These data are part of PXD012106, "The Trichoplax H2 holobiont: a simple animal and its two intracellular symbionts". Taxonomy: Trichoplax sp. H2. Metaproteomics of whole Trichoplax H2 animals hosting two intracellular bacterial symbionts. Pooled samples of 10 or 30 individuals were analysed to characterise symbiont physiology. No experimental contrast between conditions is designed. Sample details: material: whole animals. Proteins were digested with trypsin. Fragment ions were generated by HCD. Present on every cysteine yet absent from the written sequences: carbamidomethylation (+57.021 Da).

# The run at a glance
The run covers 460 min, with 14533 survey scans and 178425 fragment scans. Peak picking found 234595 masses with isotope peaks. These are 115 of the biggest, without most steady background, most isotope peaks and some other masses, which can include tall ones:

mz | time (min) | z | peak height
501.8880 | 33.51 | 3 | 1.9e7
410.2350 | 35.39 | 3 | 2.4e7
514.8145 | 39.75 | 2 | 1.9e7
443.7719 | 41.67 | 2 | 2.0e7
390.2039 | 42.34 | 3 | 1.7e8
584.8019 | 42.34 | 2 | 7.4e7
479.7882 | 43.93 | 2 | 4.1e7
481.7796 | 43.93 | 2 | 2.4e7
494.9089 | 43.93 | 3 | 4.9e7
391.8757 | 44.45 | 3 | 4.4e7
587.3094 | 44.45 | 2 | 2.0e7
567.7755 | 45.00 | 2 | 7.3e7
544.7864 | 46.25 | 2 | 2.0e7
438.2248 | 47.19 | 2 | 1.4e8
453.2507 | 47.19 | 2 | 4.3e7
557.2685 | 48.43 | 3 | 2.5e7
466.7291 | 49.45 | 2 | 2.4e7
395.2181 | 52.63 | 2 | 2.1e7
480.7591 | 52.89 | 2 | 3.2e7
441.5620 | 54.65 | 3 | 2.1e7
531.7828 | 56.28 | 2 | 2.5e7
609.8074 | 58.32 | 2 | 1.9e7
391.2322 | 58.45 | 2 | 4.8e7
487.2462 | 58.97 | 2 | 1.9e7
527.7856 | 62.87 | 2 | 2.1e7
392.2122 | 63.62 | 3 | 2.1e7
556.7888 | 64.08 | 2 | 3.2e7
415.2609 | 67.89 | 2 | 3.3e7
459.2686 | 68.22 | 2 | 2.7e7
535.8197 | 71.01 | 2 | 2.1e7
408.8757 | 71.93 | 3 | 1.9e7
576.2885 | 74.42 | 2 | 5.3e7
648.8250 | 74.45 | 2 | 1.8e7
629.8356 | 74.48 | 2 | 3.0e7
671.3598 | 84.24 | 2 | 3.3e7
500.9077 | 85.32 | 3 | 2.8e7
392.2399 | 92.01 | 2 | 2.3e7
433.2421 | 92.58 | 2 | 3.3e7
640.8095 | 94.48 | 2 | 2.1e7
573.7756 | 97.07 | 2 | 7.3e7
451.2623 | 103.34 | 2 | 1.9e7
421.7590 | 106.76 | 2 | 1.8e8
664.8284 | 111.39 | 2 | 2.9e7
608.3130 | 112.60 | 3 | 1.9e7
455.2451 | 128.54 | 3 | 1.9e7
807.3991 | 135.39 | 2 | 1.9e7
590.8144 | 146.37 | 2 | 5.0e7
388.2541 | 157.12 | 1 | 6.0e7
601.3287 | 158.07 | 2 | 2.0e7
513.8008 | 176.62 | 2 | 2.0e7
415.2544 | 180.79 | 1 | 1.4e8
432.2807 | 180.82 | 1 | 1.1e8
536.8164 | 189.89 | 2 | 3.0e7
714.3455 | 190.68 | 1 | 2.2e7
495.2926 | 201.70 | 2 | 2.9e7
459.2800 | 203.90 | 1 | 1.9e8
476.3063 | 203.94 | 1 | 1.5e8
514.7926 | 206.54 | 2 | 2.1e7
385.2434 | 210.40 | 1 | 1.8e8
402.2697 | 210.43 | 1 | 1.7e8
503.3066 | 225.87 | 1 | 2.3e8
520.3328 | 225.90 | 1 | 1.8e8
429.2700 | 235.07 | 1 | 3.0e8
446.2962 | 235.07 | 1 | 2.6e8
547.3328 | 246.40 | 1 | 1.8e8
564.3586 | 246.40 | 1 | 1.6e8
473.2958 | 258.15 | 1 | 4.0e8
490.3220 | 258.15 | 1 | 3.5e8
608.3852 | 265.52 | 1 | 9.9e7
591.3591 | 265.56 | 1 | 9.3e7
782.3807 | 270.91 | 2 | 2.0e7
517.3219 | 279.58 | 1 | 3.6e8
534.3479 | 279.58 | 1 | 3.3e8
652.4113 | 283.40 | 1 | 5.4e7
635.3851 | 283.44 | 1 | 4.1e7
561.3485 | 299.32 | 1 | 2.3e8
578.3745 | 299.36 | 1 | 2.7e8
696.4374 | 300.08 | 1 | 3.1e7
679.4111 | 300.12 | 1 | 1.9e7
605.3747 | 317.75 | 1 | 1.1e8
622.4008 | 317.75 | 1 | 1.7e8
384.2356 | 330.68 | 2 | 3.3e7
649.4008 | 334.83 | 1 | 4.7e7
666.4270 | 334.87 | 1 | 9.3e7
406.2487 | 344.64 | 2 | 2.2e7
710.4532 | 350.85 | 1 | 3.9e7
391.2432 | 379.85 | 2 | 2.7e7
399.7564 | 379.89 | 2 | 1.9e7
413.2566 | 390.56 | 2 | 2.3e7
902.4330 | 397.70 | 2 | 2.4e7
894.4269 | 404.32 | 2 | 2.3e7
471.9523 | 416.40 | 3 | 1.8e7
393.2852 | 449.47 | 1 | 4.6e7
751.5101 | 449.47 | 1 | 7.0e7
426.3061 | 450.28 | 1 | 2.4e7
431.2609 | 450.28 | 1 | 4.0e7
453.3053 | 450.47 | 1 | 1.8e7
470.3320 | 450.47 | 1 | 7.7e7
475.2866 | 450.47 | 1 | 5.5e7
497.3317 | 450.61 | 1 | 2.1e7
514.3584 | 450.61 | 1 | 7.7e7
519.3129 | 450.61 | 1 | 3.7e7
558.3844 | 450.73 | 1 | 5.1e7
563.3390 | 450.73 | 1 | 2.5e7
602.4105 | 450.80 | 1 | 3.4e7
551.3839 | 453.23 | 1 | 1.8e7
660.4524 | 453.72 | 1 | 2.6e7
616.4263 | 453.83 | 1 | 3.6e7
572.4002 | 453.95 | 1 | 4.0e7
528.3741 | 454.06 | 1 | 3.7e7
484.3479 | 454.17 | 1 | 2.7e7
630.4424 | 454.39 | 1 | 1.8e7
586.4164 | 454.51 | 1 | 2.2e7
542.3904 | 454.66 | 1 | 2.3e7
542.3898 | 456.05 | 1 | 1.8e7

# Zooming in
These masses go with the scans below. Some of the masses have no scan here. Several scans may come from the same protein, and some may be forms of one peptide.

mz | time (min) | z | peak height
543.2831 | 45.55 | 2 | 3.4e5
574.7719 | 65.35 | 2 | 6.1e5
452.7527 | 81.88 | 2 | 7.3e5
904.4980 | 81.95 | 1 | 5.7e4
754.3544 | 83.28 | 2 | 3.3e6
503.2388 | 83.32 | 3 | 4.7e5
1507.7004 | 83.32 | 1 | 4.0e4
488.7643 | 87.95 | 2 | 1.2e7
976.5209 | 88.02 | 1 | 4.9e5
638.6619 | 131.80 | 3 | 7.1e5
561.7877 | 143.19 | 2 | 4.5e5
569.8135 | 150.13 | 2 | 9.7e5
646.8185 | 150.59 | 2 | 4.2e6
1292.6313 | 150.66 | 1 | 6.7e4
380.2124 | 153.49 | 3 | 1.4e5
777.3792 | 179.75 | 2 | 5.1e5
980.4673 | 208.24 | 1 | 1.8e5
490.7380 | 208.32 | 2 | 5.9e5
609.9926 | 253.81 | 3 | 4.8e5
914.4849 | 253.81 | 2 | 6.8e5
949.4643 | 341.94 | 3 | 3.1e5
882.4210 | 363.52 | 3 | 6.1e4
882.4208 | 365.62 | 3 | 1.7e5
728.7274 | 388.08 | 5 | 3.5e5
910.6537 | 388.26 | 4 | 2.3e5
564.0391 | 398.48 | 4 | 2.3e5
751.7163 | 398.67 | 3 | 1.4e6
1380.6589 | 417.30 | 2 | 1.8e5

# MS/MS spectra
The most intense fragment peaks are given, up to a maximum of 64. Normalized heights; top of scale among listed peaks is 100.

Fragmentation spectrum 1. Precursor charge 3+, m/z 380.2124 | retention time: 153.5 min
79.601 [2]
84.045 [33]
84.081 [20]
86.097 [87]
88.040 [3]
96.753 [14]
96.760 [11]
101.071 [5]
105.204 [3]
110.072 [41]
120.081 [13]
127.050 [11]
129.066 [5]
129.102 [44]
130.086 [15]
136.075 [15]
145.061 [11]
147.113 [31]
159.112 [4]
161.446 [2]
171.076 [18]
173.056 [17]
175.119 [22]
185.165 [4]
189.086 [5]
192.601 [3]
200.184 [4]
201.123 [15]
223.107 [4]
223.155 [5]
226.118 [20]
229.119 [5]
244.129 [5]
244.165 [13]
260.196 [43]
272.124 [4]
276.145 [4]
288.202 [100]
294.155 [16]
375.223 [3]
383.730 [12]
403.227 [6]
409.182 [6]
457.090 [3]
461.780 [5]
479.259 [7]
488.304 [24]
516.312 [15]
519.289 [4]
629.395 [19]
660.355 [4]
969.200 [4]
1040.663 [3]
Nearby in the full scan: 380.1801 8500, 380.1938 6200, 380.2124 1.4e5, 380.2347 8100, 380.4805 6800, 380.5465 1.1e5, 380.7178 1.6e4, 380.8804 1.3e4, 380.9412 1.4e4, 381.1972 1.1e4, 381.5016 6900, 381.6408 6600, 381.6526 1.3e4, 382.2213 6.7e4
Best candidate: TDGVHIIDLR
Probability: 99%
Labelled peaks: y_1 (175.119); y_2 (288.202); y_3 (403.227); y_4 (516.312); y_5 (629.395); y_6(2+) (383.730); y_8(2+) (461.780); y_9(2+) (519.289); a_2 (189.086); internal DG-CO (145.061); internal DG (173.056); internal ID-CO (201.123); internal ID (229.119); internal DGV (272.124); internal GVH (294.155); internal DGVH (409.182); internal HIID (479.259); Imm-L/I (86.097); Imm-D (88.040); Imm-H (110.072)

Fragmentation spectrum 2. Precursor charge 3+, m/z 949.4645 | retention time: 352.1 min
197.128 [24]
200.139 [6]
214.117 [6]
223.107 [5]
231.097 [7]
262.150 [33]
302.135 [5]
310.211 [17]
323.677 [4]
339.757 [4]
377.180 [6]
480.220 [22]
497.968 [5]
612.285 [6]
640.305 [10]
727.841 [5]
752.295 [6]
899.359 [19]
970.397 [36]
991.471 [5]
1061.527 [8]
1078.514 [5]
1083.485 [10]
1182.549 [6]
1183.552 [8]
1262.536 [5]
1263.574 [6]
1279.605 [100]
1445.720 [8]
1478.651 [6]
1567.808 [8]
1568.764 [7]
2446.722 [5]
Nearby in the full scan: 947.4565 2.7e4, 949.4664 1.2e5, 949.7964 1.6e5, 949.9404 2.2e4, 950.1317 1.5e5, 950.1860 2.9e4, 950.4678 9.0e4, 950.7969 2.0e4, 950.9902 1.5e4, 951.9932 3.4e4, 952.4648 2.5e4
Best candidate: VDHQPITEASYVNIPVIAFCNTDSR
Probability: 99%
Labelled peaks: y_2 (262.150); y_3 (377.180); y_6 (752.295); y_7 (899.359); y_8 (970.397); y_9 (1083.485); y_10 (1182.549); y_11 (1279.605); y_11(2+) (640.305); b_4 (480.220); b_9 (991.471); b_10 (1078.514); b_13(2+) (727.841); b_11-H2O(2+) (612.285); internal PV (197.128); internal VN (214.117); internal TE (231.097); internal TEA (302.135); internal IPV (310.211); y_10 iso1 (1183.552)

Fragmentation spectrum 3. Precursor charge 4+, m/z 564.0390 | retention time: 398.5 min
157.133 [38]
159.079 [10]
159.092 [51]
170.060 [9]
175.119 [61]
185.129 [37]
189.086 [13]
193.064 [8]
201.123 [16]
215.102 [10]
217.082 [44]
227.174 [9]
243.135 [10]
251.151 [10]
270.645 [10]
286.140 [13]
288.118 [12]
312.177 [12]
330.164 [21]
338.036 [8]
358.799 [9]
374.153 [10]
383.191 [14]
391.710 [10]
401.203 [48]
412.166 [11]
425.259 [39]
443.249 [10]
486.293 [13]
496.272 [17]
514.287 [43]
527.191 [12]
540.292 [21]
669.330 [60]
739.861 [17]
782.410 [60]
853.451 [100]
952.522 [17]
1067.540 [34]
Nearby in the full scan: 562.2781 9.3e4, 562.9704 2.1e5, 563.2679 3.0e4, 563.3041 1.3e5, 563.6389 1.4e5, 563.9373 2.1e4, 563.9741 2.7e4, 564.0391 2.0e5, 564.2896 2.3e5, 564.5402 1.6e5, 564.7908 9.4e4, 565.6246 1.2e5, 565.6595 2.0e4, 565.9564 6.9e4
Best candidate: LASEILMQNWDVALEDLHR
Probability: 99%
Labelled peaks: y_1 (175.119); y_2 (312.177); y_3 (425.259); y_4 (540.292); y_4(2+) (270.645); y_5 (669.330); y_6 (782.410); y_6(2+) (391.710); y_7 (853.451); y_8 (952.522); y_9 (1067.540); b_2 (185.129); b_4 (401.203); b_5 (514.287); y_12-NH3(2+) (739.861); b_4-H2O (383.191); b_5-H2O (496.272); a_2 (157.133); a_5 (486.293); internal SE-CO (189.086); internal DV (215.102); internal SE (217.082); internal IL (227.174); internal EI (243.135); internal LH (251.151); internal DVA (286.140); internal ASE (288.118); internal SEI (330.164); internal SEIL (443.249); Imm-W (159.092)

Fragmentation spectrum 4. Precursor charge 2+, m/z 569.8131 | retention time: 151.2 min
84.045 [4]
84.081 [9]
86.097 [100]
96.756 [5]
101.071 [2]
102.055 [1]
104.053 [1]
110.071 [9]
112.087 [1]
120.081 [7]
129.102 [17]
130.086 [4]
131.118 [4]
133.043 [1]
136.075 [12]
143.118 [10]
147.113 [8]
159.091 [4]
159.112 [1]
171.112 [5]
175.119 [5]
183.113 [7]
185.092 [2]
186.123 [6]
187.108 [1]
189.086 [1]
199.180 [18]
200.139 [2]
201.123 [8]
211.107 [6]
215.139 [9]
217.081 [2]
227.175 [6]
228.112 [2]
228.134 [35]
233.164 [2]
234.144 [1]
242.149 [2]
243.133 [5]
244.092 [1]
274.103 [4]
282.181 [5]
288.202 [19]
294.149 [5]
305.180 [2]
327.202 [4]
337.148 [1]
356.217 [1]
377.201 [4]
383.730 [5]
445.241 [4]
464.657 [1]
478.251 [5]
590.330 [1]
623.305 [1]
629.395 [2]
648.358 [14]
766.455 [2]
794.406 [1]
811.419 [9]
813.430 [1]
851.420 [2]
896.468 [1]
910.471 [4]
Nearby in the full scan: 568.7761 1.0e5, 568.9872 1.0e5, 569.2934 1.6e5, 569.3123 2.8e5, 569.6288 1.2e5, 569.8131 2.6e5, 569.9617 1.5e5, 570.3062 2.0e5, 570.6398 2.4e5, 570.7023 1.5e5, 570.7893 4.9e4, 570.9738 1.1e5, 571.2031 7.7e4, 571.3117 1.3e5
The same neutral mass as scan 1, in a different charge state, but 2 min earlier. The peaks in common include scan 1's y_1, y_2, y_5 and y_6(2+).
Best candidate: TDGVHIIDLR
Probability: 99%
Labelled peaks: y_1 (175.119); y_2 (288.202); y_5 (629.395); y_6 (766.455); y_6(2+) (383.730); b_2 (217.081); b_3 (274.103); b_6 (623.305); b_8 (851.420); a_2 (189.086); Imm-L/I (86.097); Imm-H (110.071); Imm-R-NH3 (112.087)

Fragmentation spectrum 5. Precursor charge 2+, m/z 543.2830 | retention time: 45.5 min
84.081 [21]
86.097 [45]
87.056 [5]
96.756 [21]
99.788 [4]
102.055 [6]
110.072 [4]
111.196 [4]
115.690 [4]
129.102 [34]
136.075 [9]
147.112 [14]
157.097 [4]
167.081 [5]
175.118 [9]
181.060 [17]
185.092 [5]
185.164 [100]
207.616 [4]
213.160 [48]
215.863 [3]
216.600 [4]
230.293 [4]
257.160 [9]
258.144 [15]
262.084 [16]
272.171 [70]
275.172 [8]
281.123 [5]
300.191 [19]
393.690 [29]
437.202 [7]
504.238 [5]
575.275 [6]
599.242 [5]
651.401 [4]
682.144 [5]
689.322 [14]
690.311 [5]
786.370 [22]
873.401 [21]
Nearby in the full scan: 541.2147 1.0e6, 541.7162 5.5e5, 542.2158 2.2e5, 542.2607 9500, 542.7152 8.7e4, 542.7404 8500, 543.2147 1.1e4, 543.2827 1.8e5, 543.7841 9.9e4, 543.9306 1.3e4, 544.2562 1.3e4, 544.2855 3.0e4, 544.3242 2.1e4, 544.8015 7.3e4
Best candidate: VLSPNANDQK
Probability: 99%
Labelled peaks: y_1 (147.112); y_2 (275.172); y_4 (504.238); y_5 (575.275); y_6 (689.322); y_7 (786.370); y_7(2+) (393.690); y_8 (873.401); y_8(2+) (437.202); b_2 (213.160); b_3 (300.191); y_1-H2O (129.102); y_2-H2O (257.160); y_2-NH3 (258.144); a_2 (185.164); internal SP-CO (157.097); internal SP-H2O (167.081); internal SP (185.092); Imm-K-NH3 (84.081); Imm-L/I (86.097); Imm-N (87.056)

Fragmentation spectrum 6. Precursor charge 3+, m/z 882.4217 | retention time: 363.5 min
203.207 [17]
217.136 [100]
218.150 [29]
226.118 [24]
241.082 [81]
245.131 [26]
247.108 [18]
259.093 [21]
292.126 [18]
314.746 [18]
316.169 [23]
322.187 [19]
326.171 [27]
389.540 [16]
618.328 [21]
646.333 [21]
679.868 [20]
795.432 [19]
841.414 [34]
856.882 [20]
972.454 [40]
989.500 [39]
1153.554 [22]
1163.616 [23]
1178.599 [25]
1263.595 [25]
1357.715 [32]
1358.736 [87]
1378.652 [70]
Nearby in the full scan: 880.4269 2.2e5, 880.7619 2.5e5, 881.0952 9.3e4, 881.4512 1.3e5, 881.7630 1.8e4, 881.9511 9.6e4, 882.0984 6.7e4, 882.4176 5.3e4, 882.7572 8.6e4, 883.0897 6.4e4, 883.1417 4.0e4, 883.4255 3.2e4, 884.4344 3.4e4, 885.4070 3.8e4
Best candidate: MLAASAHLGTTNVDYQMEQYVFR
Probability: 90%
Labelled peaks: y_2 (322.187); y_6 (841.414); y_7 (972.454); y_9 (1263.595); b_2 (245.131); b_3 (316.169); b_8 (795.432); b_21-H2O(2+) (1153.554); a_2 (217.136)

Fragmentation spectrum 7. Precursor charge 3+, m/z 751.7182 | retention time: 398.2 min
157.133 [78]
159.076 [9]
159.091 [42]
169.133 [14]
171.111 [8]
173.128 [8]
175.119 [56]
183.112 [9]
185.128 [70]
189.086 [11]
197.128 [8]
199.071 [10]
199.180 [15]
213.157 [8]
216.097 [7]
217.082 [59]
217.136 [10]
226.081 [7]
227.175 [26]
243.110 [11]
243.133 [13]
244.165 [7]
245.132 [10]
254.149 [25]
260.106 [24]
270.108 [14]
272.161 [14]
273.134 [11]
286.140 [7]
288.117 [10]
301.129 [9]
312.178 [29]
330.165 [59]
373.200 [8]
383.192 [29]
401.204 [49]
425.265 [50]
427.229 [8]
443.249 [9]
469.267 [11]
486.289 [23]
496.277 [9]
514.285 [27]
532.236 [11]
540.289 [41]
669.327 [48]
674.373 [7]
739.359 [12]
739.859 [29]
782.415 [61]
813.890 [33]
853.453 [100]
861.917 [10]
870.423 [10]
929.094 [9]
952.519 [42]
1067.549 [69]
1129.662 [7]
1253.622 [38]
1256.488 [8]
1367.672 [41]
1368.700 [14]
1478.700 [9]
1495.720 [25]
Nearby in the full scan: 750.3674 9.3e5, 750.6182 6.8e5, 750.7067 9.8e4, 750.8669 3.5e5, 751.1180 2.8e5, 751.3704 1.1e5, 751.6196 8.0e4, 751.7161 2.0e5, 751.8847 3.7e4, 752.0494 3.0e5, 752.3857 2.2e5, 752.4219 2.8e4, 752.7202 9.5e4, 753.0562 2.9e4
The same neutral mass as scan 3, at another charge and at about the same time. Shared peaks include scan 3's y_2, y_3, y_4, y_5, y_6, y_7, y_8 and y_9.
Best candidate: LASEILMQNWDVALEDLHR
Probability: 99%
Labelled peaks: y_1 (175.119); y_2 (312.178); y_3 (425.265); y_4 (540.289); y_5 (669.327); y_6 (782.415); y_7 (853.453); y_7(2+) (427.229); y_8 (952.519); y_9 (1067.549); y_10 (1253.622); y_11 (1367.672); y_12 (1495.720); y_13(2+) (813.890); y_14(2+) (870.423); b_2 (185.128); b_3 (272.161); b_4 (401.204); b_5 (514.285); y_12-NH3 (1478.700); y_12-H2O(2+) (739.359); y_12-NH3(2+) (739.859); y_14-NH3(2+) (861.917); b_3-H2O (254.149); b_4-H2O (383.192); b_5-H2O (496.277); a_2 (157.133); a_3 (244.165); a_5 (486.289); internal AS (159.076); internal VA (171.111); internal SE-CO (189.086); internal SE-H2O (199.071); internal IL-CO (199.180); internal SE (217.082); internal LM-CO (217.136); internal IL (227.175); internal QN (243.110); internal EI (243.133); internal LM (245.132); internal MQ (260.106); internal ASE-H2O (270.108); internal NW-CO (273.134); internal DVA (286.140); internal ASE (288.117); internal NW (301.129); internal SEI (330.165); internal SEIL (443.249); Imm-W (159.091)

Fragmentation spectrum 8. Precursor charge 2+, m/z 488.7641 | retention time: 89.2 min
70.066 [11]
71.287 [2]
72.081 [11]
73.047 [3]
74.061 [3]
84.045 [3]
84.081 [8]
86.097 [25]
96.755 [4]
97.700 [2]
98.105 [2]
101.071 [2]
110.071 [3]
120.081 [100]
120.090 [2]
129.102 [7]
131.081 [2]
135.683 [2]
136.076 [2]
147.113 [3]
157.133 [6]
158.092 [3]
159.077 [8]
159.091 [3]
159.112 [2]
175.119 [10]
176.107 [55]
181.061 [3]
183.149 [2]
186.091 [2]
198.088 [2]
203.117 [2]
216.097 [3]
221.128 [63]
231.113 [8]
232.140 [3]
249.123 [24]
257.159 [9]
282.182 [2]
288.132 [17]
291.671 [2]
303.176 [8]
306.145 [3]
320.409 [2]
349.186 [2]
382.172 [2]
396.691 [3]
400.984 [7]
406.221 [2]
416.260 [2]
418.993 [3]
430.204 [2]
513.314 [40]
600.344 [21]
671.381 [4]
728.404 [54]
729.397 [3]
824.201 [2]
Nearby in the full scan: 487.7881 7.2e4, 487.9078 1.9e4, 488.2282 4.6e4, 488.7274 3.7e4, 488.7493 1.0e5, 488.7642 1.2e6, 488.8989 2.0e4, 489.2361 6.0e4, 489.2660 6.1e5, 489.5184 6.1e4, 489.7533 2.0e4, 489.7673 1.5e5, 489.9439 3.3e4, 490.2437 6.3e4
Best candidate: FTGASPIAGR
Probability: 99%
Labelled peaks: y_1 (175.119); y_2 (232.140); y_3 (303.176); y_4 (416.260); y_5 (513.314); y_5(2+) (257.159); y_6 (600.344); y_7 (671.381); y_8 (728.404); b_2 (249.123); b_3 (306.145); y_1-NH3 (158.092); y_6-H2O(2+) (291.671); y_9-H2O(2+) (406.221); b_2-H2O (231.113); b_3-H2O (288.132); a_2 (221.128); internal TG-CO (131.081); internal TG (159.077); internal GAS-H2O (198.088); internal GAS (216.097); internal PIA (282.182); Imm-P (70.066); Imm-T (74.061); Imm-L/I (86.097); Imm-F (120.081)

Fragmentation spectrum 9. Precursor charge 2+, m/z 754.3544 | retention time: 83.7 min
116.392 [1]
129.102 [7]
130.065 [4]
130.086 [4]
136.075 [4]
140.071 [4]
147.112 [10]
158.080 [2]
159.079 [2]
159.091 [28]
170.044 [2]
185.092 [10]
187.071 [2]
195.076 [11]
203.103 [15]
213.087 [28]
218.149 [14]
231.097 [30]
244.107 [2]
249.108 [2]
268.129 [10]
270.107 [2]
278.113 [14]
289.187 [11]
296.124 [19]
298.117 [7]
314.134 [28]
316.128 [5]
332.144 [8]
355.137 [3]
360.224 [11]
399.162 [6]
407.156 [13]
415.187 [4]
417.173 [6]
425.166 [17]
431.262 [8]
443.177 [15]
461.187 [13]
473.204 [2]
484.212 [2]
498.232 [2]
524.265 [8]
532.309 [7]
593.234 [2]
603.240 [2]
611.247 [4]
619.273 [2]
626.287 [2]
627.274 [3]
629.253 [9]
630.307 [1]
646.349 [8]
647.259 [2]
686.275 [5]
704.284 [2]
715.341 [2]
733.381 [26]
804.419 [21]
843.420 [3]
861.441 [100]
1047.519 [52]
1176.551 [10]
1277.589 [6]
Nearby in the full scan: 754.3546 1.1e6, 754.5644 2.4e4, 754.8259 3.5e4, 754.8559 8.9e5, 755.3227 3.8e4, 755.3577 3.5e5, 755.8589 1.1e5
Best candidate: ETTEWGASNTAAAAK
Probability: 99%
Labelled peaks: y_1 (147.112); y_2 (218.149); y_3 (289.187); y_4 (360.224); y_5 (431.262); y_6 (532.309); y_7 (646.349); y_8 (733.381); y_9 (804.419); y_10 (861.441); y_11 (1047.519); y_11(2+) (524.265); y_12 (1176.551); b_2 (231.097); b_3 (332.144); b_4 (461.187); b_6 (704.284); y_1-H2O (129.102); y_1-NH3 (130.086); y_13-H2O(2+) (630.307); b_2-H2O (213.087); b_3-H2O (314.134); b_4-H2O (443.177); b_5-H2O (629.253); b_6-H2O (686.275); a_2 (203.103); internal WG (244.107); internal EW-H2O (298.117); internal EW (316.128); internal TEW (417.173); Imm-W (159.091)

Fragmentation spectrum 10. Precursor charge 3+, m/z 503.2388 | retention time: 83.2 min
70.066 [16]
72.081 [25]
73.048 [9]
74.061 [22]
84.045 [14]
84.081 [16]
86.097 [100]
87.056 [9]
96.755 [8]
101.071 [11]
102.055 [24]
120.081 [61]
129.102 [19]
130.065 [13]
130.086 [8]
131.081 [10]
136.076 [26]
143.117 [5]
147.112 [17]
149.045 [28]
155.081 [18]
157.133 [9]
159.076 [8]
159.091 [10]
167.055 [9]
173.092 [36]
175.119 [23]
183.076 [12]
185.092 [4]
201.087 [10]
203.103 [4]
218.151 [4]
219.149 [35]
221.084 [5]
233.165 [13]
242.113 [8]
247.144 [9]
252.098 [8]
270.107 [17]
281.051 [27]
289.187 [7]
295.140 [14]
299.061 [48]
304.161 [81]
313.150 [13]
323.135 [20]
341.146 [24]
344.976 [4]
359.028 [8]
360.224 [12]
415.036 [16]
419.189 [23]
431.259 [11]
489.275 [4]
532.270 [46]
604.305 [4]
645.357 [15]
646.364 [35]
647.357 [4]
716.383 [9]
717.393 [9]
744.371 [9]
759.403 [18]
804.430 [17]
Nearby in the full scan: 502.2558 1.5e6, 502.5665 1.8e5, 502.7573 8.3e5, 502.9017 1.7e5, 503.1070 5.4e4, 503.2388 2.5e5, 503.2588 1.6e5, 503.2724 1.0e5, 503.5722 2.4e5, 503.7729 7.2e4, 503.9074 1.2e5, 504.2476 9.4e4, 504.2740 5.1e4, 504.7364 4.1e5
The same neutral mass as scan 9, at another charge. The peaks in common include that scan's y_1, y_2, y_3, y_4, y_5, y_7 and y_9.
Best candidate: ETTEWGASNTAAAAK
Probability: 90%
Labelled peaks: y_1 (147.112); y_1(2+) (74.061); y_2 (218.151); y_3 (289.187); y_4 (360.224); y_5 (431.259); y_7 (646.364); y_9 (804.430); y_1-H2O (129.102); y_1-NH3 (130.086); a_1 (102.055); a_2 (203.103); Imm-E-H2O (84.045); Imm-K-NH3 (84.081); Imm-N (87.056); Imm-W (159.091)

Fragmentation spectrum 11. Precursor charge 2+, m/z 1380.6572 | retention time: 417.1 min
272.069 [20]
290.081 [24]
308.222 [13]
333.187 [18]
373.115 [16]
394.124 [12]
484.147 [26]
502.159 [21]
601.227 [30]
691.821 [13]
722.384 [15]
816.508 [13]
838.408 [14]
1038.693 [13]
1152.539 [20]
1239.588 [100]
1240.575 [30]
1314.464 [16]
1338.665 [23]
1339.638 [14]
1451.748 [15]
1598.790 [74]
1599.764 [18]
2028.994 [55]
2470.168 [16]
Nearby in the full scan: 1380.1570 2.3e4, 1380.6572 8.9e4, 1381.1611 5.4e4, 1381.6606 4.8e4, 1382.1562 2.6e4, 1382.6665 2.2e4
Best candidate: ECETVISNDIFLVSSLDDFIESAR via the M+1 peak
Probability: 65%
Could also be: ECETVISN[Deamidated]DIFLVSSLDDFIESAR (25%)
Deamidation and a 13C precursor both add about 1 Da.
Labelled peaks, taking the likeliest candidate: y_3 (333.187); y_6 (722.384); y_10 (1152.539); y_11 (1239.588); y_12 (1338.665); y_13 (1451.748); y_14 (1598.790); b_2 (290.081); b_2-H2O (272.069); b_4-H2O (502.159); b_5-H2O (601.227)

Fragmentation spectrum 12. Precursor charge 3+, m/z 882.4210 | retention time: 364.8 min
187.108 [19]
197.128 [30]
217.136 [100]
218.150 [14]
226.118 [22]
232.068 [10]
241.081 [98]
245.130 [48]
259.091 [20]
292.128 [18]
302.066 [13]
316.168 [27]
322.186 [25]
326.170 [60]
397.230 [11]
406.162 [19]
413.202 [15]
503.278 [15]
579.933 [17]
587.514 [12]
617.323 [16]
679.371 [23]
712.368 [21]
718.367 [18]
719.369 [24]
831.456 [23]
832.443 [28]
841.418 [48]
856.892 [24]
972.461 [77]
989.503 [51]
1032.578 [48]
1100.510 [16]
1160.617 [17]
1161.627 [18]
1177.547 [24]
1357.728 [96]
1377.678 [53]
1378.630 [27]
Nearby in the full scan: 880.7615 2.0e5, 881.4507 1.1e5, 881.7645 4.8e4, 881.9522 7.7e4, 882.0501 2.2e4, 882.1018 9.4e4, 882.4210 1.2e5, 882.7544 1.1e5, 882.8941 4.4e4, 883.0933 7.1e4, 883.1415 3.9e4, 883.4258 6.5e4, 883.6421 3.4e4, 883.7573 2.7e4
Same precursor as scan 6. Recurring here: scan 6's b_2, b_3, y_2, y_6 and y_7.
Best candidate: MLAASAHLGTTNVDYQMEQYVFR
Probability: 90%
Labelled peaks: y_2 (322.186); y_5 (712.368); y_6 (841.418); y_7 (972.461); y_8 (1100.510); y_10 (1378.630); b_2 (245.130); b_3 (316.168); a_2 (217.136)

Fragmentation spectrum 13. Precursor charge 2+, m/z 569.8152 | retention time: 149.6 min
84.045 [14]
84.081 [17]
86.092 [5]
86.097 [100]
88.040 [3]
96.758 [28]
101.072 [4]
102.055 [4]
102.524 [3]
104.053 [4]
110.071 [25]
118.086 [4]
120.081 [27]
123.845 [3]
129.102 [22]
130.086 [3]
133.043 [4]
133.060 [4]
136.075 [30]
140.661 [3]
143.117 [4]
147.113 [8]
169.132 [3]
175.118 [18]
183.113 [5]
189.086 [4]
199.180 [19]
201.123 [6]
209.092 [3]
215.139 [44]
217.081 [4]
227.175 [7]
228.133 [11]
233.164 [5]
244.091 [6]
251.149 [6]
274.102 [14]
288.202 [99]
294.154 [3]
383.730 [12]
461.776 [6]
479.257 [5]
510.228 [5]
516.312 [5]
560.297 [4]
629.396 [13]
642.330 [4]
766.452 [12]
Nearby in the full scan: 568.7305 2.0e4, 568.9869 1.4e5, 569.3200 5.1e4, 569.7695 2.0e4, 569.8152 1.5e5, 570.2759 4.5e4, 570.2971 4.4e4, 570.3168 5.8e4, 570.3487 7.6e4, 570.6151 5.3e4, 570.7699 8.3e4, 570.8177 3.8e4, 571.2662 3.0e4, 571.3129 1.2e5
The same neutral mass as scan 1, in a different charge state, but 4 min earlier. The peaks in common include that scan's y_1, y_2, y_4, y_5, y_6(2+) and y_8(2+).
Best candidate: TDGVHIIDLR
Probability: 99%
Labelled peaks: y_1 (175.118); y_2 (288.202); y_4 (516.312); y_5 (629.396); y_6 (766.452); y_6(2+) (383.730); y_8(2+) (461.776); b_2 (217.081); b_3 (274.102); b_5 (510.228); a_2 (189.086); internal II-CO (199.180); internal II (227.175); internal HI (251.149); internal GVH (294.154); internal HIID (479.257); Imm-L/I (86.097); Imm-D (88.040); Imm-H (110.071)

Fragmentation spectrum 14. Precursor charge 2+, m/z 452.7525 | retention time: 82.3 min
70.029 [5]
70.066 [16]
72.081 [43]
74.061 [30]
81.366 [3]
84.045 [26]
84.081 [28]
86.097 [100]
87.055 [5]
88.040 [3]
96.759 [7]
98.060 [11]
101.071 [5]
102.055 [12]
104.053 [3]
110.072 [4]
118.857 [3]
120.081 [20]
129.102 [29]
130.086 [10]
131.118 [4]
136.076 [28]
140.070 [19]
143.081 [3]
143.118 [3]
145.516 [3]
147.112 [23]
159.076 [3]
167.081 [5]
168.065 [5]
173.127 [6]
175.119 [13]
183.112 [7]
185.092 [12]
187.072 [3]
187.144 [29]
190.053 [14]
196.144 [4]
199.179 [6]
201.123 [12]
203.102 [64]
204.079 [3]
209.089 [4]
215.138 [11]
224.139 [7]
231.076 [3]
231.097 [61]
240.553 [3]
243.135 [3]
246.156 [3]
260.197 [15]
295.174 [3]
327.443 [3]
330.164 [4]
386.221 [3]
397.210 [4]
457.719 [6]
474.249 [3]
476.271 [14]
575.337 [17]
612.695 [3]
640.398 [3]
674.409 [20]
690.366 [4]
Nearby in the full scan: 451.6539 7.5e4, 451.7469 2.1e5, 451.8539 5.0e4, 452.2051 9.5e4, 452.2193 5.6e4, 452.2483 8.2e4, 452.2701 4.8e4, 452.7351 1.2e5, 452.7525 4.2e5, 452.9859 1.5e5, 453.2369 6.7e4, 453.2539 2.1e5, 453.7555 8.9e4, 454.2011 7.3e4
Best candidate: TEVVSELK
Probability: 98%
Labelled peaks: y_1 (147.112); y_2 (260.197); y_4 (476.271); y_5 (575.337); y_6 (674.409); b_2 (231.097); b_3 (330.164); y_1-H2O (129.102); y_1-NH3 (130.086); a_1 (74.061); a_2 (203.102); internal EL-CO (215.138); internal EL (243.135); Imm-V (72.081); Imm-E-H2O (84.045); Imm-K-NH3 (84.081); Imm-L/I (86.097); Imm-E (102.055)

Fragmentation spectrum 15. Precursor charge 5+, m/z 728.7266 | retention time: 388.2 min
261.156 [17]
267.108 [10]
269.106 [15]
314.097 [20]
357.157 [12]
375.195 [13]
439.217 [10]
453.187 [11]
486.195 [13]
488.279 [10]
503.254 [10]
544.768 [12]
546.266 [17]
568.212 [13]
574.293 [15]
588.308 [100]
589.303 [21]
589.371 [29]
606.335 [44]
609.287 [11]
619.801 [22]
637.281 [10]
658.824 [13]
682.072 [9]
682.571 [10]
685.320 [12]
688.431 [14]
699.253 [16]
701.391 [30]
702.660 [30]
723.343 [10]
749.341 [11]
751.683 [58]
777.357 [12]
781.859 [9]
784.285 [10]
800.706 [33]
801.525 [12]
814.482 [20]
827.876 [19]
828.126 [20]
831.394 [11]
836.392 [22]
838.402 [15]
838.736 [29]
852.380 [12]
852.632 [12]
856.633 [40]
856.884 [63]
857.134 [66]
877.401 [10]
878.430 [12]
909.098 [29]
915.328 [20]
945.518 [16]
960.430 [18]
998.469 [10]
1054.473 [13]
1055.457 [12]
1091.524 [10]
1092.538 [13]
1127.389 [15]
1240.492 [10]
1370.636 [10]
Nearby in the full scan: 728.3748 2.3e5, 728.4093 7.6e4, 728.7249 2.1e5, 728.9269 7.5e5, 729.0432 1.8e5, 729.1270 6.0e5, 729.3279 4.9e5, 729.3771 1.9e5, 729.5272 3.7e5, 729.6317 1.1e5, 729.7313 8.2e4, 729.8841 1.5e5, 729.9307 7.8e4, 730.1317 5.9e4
Best candidate: DTDWEHMPDLFFYRDPEEVEKEEQAQNNK
Probability: 99%
Labelled peaks: y_2 (261.156); y_3 (375.195); y_4 (503.254); y_5 (574.293); y_7 (831.394); y_8 (960.430); y_9(2+) (544.768); y_10(2+) (609.287); y_11(2+) (658.824); y_12(2+) (723.343); y_14(2+) (836.392); y_17(3+) (702.660); y_18(3+) (751.683); y_19(3+) (800.706); y_20(3+) (838.402); y_22(3+) (909.098); y_24(3+) (998.469); b_6 (784.285); b_7 (915.328); b_10 (1240.492); y_6-NH3 (685.320); y_14-NH3(2+) (827.876); b_3-H2O (314.097); internal WEH (453.187); internal DWEH (568.212); y_20(3+) iso1 (838.736)
Likely co-fragmented peptide: HAGNLLPMQEFMILPTGASR (3+, m/z 728.37): y_6 (588.308); b_6 (606.335); y_7 (701.391); y_9 (945.518); b_10 (1091.524)

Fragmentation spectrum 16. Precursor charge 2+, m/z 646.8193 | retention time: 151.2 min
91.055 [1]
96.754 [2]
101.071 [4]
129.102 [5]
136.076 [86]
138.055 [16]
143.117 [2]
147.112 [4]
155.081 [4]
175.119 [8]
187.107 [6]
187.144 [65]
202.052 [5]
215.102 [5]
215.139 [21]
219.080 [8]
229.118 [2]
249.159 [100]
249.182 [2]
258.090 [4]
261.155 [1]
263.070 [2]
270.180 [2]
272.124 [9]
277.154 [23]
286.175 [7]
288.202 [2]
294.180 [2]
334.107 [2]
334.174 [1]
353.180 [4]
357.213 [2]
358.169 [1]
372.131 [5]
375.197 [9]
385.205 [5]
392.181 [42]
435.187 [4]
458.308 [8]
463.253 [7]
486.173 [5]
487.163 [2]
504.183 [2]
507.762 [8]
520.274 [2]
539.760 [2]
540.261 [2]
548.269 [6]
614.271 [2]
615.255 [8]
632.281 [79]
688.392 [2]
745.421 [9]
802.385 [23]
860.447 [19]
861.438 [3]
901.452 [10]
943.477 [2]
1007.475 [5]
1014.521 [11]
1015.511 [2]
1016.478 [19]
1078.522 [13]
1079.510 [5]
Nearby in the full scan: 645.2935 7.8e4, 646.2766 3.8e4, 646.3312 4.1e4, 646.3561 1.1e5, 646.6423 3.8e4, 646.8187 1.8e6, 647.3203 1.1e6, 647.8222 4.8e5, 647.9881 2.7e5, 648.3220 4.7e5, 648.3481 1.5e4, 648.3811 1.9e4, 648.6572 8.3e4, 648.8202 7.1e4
Best candidate: YIDVGIPCNNK
Probability: 99%
Labelled peaks: y_1 (147.112); y_2 (261.155); y_3 (375.197); y_5 (632.281); y_7 (802.385); y_8 (901.452); y_9 (1016.478); b_2 (277.154); b_3 (392.181); b_5 (548.269); y_1-H2O (129.102); y_3-NH3 (358.169); y_5-NH3 (615.255); a_2 (249.159); a_5 (520.274); internal DV-CO (187.107); internal DV (215.102); internal ID (229.118); internal PC (258.090); internal VGI (270.180); internal DVG (272.124); internal PCN (372.131); internal IDVG (385.205); internal PCNN (486.173); Imm-Y (136.076)

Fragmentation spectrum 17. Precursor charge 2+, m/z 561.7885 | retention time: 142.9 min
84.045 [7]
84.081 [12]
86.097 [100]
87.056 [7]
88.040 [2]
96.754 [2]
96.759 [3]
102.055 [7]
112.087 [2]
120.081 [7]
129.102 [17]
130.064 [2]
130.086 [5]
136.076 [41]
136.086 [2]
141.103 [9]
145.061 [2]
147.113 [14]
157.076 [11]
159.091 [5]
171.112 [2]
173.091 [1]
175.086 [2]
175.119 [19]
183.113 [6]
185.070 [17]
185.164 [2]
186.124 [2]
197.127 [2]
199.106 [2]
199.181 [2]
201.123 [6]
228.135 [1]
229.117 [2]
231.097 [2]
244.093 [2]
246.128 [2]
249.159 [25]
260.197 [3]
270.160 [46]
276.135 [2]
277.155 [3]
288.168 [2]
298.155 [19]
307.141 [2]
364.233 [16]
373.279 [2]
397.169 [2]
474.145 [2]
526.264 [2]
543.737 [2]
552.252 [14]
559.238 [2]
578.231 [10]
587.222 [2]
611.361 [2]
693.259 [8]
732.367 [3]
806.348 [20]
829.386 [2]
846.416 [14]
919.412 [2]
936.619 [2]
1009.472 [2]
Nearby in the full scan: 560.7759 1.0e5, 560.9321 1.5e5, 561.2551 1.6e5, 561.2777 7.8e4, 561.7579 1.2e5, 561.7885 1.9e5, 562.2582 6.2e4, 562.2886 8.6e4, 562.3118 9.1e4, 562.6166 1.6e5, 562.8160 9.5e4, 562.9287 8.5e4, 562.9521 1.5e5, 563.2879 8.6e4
Best candidate: IYNEDDILK
Probability: 99%
Labelled peaks: y_1 (147.113); y_2 (260.197); y_3 (373.279); y_6 (732.367); y_7 (846.416); y_8 (1009.472); b_2 (277.155); y_1-H2O (129.102); y_1-NH3 (130.086); y_7-NH3 (829.386); a_2 (249.159); internal NEDD (474.145); Imm-E-H2O (84.045); Imm-K-NH3 (84.081); Imm-L/I (86.097); Imm-N (87.056); Imm-D (88.040); Imm-E (102.055); Imm-Y (136.076)

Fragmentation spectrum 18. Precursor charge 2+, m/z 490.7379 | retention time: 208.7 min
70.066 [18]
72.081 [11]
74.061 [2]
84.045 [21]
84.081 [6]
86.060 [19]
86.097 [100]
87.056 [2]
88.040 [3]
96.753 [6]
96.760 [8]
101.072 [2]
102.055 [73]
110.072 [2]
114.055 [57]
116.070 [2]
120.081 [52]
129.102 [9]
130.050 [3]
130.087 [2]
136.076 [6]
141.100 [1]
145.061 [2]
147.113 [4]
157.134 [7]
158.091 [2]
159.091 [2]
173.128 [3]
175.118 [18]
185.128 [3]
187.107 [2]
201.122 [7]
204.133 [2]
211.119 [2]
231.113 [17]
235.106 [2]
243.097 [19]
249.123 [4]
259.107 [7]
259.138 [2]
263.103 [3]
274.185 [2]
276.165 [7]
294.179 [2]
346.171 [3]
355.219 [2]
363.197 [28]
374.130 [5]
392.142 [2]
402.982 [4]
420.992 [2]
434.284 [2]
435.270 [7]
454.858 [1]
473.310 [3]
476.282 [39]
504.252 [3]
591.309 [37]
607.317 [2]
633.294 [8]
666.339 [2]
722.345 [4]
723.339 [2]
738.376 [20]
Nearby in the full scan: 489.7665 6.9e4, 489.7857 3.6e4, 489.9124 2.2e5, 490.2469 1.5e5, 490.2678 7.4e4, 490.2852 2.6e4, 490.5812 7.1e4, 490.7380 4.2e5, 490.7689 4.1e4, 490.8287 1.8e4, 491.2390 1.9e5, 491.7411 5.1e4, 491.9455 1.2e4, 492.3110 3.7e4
Best candidate: [Acetyl]-AEFDLSTR
Probability: 99%
Labelled peaks: y_1 (175.118); y_2 (276.165); y_3 (363.197); y_4 (476.282); y_5 (591.309); y_6 (738.376); b_1 (114.055); b_2 (243.097); y_1-NH3 (158.091); y_2-NH3 (259.138); y_3-NH3 (346.171); a_1 (86.060); internal LS-CO (173.128); internal LS (201.122); internal FD-CO (235.106); internal FD (263.103); internal EFD (392.142); Imm-T (74.061); Imm-E-H2O (84.045); Imm-L/I (86.097); Imm-D (88.040); Imm-E (102.055); Imm-F (120.081)

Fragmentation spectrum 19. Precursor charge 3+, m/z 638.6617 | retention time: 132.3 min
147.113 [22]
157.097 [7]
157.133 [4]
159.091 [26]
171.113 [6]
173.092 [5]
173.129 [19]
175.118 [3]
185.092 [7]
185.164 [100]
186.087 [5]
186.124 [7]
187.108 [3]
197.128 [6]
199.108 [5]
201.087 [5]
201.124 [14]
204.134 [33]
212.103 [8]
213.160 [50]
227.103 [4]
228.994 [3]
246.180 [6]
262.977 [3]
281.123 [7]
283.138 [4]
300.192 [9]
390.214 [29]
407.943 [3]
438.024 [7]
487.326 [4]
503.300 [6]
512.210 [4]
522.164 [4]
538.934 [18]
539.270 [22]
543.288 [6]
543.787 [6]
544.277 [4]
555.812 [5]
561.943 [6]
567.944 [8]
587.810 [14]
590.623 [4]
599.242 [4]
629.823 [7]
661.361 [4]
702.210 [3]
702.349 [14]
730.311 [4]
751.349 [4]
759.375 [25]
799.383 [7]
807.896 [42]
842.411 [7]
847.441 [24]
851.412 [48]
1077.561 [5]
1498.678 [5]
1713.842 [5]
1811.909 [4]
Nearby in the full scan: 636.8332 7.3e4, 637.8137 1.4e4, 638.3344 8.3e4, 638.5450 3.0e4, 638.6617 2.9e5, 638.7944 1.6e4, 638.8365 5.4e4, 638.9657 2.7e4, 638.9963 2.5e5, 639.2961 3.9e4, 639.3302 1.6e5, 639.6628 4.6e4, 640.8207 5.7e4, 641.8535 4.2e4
Relative to scan 5, the neutral mass is about 828.41 Da heavier. Shared peaks include scan 5's b_2, b_3 and y_1. Moved by the same mass, divided by the ion's charge: scan 5's y_7(2+) to 807.896 (y_15(2+) here), y_8(2+) to 851.412 (y_16(2+) here).
Best candidate: VLSPNANDQKGESALWGK
Probability: 99%
Labelled peaks: y_1 (147.113); y_2 (204.134); y_3 (390.214); y_4 (503.300); y_6 (661.361); y_8 (847.441); y_13(2+) (702.349); y_14(2+) (759.375); y_15(2+) (807.896); y_15(3+) (538.934); y_16(2+) (851.412); y_16(3+) (567.944); b_2 (213.160); b_3 (300.192); y_2-H2O (186.124); y_2-NH3 (187.108); y_10-H2O(2+) (543.288); y_10-NH3(2+) (543.787); y_15-NH3(2+) (799.383); y_16-H2O(2+) (842.411); a_2 (185.164); internal SP-CO (157.097); internal LS-CO (173.129); internal SP (185.092); internal NA (186.087); internal LS (201.124); internal PN (212.103); internal PNA (283.138); internal PNAND (512.210); Imm-W (159.091); y_15(3+) iso1 (539.270)

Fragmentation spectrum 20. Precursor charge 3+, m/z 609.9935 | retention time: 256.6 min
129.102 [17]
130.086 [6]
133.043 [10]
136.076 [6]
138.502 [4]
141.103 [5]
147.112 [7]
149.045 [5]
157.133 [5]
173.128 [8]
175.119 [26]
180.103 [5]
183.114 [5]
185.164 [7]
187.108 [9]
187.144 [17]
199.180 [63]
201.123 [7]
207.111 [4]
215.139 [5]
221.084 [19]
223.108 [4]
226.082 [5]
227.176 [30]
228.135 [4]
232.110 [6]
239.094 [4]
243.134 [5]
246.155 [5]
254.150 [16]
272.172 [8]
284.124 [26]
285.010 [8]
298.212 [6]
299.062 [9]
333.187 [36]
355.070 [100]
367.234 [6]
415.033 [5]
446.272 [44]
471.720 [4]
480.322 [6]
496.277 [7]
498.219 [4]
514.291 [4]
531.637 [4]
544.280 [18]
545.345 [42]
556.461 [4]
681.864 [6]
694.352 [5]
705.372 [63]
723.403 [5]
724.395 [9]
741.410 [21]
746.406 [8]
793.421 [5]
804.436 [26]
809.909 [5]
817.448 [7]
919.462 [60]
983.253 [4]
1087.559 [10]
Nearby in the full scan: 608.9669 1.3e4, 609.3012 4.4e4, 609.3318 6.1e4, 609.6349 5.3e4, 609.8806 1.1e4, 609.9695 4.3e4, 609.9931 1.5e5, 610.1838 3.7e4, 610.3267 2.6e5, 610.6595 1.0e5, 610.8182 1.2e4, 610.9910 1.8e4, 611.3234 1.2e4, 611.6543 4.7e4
Best candidate: IIASIENPADVCVLSAR
Probability: 99%
Labelled peaks: y_1 (175.119); y_2 (246.155); y_3 (333.187); y_4 (446.272); y_5 (545.345); y_6 (705.372); y_7 (804.436); y_8 (919.462); y_10 (1087.559); y_10(2+) (544.280); b_2 (227.176); b_3 (298.212); b_7 (741.410); b_4-H2O (367.234); b_5-H2O (480.322); b_7-H2O (723.403); b_7-NH3 (724.395); a_2 (199.180); internal SI-CO (173.128); internal SI-H2O (183.114); internal SI (201.123); internal IE-CO (215.139); internal IE (243.134); internal PAD (284.124); Imm-C(cam) (133.043)

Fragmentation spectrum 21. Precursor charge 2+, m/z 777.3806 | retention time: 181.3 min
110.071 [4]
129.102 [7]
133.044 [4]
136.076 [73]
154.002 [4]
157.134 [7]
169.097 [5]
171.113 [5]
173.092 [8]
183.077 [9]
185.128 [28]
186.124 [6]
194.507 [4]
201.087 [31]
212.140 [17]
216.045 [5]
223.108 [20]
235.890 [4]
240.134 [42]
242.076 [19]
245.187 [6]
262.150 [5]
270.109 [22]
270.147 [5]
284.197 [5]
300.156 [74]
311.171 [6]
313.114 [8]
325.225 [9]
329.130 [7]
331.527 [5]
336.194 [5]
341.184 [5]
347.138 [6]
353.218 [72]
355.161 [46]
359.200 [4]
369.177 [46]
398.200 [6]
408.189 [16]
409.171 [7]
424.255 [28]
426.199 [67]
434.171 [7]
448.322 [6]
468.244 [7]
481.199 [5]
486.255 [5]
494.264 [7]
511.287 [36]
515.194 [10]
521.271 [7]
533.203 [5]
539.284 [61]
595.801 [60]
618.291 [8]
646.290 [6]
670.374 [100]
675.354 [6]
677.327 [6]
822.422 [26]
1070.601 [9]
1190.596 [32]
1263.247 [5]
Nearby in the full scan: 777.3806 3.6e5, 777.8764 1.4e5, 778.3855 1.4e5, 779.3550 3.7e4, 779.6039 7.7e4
Best candidate: no reliable match

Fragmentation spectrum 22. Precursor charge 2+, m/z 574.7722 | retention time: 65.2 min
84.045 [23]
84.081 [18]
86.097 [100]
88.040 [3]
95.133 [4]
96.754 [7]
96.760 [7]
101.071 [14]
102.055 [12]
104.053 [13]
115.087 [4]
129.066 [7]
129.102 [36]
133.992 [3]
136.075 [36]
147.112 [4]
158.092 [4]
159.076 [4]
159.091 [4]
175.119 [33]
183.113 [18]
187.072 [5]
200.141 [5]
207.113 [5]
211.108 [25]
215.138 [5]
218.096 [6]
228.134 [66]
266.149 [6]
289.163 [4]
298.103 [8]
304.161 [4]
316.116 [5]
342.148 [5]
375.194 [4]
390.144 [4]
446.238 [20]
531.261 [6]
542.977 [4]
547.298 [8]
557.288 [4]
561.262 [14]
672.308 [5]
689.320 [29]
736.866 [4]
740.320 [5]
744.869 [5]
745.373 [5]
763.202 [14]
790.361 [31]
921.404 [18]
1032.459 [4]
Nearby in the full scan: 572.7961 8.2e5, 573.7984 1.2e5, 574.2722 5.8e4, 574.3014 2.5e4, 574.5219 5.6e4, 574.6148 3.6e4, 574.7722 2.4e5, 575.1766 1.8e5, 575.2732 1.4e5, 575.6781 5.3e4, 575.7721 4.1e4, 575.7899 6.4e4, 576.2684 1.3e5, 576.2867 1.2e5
Best candidate: LNMTQDAAER
Probability: 99%
Labelled peaks: y_1 (175.119); y_2 (304.161); y_3 (375.194); y_4 (446.238); y_5 (561.262); y_6 (689.320); y_7 (790.361); y_8 (921.404); b_2 (228.134); y_1-NH3 (158.092); b_2-NH3 (211.108); b_3-NH3 (342.148); a_2 (200.141); internal DA-CO (159.076); internal DA (187.072); Imm-E-H2O (84.045); Imm-L/I (86.097); Imm-D (88.040); Imm-Q (101.071); Imm-E (102.055); Imm-M (104.053)

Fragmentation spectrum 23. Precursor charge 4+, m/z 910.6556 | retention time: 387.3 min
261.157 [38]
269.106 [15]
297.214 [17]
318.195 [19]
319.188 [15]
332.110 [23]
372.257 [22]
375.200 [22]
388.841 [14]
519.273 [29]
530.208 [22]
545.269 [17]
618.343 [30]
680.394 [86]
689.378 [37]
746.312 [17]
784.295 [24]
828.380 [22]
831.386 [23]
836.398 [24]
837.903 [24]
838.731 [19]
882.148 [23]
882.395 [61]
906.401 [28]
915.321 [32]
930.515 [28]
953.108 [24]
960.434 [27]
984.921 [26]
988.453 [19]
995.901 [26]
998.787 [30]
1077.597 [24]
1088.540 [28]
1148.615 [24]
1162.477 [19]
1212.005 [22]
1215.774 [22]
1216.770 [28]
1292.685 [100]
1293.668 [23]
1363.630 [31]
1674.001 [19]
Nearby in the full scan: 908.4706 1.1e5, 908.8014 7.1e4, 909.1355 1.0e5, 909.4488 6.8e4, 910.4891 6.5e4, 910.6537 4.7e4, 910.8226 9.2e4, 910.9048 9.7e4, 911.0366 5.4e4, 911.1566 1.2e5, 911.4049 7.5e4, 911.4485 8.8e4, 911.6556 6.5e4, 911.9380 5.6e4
Same neutral mass as scan 15, in a different charge state. The peaks in common include scan 15's b_6, b_7, y_2, y_3, y_7, y_8 and y_14(2+).
Best candidate: DTDWEHMPDLFFYRDPEEVEKEEQAQNNK
Probability: 90%
Labelled peaks: y_2 (261.157); y_3 (375.200); y_7 (831.386); y_8 (960.434); y_9 (1088.540); y_14(2+) (836.398); b_3 (332.110); b_6 (784.295); b_7 (915.321); b_15(2+) (984.921); b_18(2+) (1162.477); b_19(2+) (1212.005); p-NH3(4+) (906.401)

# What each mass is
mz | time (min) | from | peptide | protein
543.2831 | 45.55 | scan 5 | VLSPNANDQK | Eukaryotic translation initiation factor 3 subunit E (B3S263)
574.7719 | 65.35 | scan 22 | LNMTQDAAER | Eukaryotic translation initiation factor 3 subunit E (B3S263)
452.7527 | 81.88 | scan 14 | TEVVSELK | Eukaryotic translation initiation factor 3 subunit E (B3S263)
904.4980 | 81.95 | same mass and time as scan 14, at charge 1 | TEVVSELK | Eukaryotic translation initiation factor 3 subunit E (B3S263)
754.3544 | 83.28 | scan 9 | ETTEWGASNTAAAAK | TRIADDRAFT_49917
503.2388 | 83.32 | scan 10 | ETTEWGASNTAAAAK | TRIADDRAFT_49917
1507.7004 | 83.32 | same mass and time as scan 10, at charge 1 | ETTEWGASNTAAAAK | TRIADDRAFT_49917
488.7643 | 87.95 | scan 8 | FTGASPIAGR | TRIADDRAFT_49917
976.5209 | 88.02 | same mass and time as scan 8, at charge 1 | FTGASPIAGR | TRIADDRAFT_49917
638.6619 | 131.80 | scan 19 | VLSPNANDQKGESALWGK | Eukaryotic translation initiation factor 3 subunit E (B3S263)
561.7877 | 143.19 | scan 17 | IYNEDDILK | Eukaryotic translation initiation factor 3 subunit E (B3S263)
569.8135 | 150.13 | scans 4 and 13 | TDGVHIIDLR | TRIADDRAFT_49917
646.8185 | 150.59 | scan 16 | YIDVGIPCNNK | TRIADDRAFT_49917
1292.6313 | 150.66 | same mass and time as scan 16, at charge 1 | YIDVGIPCNNK | TRIADDRAFT_49917
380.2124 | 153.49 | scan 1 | TDGVHIIDLR | TRIADDRAFT_49917
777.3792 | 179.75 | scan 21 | not assigned | -
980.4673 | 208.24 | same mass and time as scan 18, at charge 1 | [Acetyl]-AEFDLSTR | Eukaryotic translation initiation factor 3 subunit E (B3S263)
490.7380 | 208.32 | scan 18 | [Acetyl]-AEFDLSTR | Eukaryotic translation initiation factor 3 subunit E (B3S263)
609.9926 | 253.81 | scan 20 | IIASIENPADVCVLSAR | TRIADDRAFT_49917
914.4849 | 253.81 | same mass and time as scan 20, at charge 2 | IIASIENPADVCVLSAR | TRIADDRAFT_49917
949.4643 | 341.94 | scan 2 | VDHQPITEASYVNIPVIAFCNTDSR | TRIADDRAFT_49917
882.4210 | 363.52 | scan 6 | MLAASAHLGTTNVDYQMEQYVFR | TRIADDRAFT_49917
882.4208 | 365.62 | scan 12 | MLAASAHLGTTNVDYQMEQYVFR | TRIADDRAFT_49917
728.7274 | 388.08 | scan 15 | DTDWEHMPDLFFYRDPEEVEKEEQAQNNK | TRIADDRAFT_49917
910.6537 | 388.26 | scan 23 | DTDWEHMPDLFFYRDPEEVEKEEQAQNNK | TRIADDRAFT_49917
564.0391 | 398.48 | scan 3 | LASEILMQNWDVALEDLHR | Eukaryotic translation initiation factor 3 subunit E (B3S263)
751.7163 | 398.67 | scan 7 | LASEILMQNWDVALEDLHR | Eukaryotic translation initiation factor 3 subunit E (B3S263)
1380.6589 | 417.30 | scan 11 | ECETVISNDIFLVSSLDDFIESAR via the M+1 peak (uncertain) | Eukaryotic translation initiation factor 3 subunit E (B3S263)

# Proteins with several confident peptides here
- Scans 1, 2, 4, 6, 8, 9, 10, 12, 13, 15, 16, 20 and 23: 8 peptides of Small ribosomal subunit protein uS2 (TRIADDRAFT_49917, B3RPX6, Trichoplax adhaerens). These scans cover residues 18-40, 43-52, 64-80, 93-102, 129-153, 156-166, 192-220 and 251-265 of its 286 residues.
- Scans 3, 5, 7, 11, 14, 17, 18, 19 and 22: 8 peptides of Eukaryotic translation initiation factor 3 subunit E (TRIADDRAFT_50473, B3S263, Trichoplax adhaerens). These scans cover residues 2-9, 31-39, 76-83, 158-194, 316-339 and 362-371 of its 443 residues.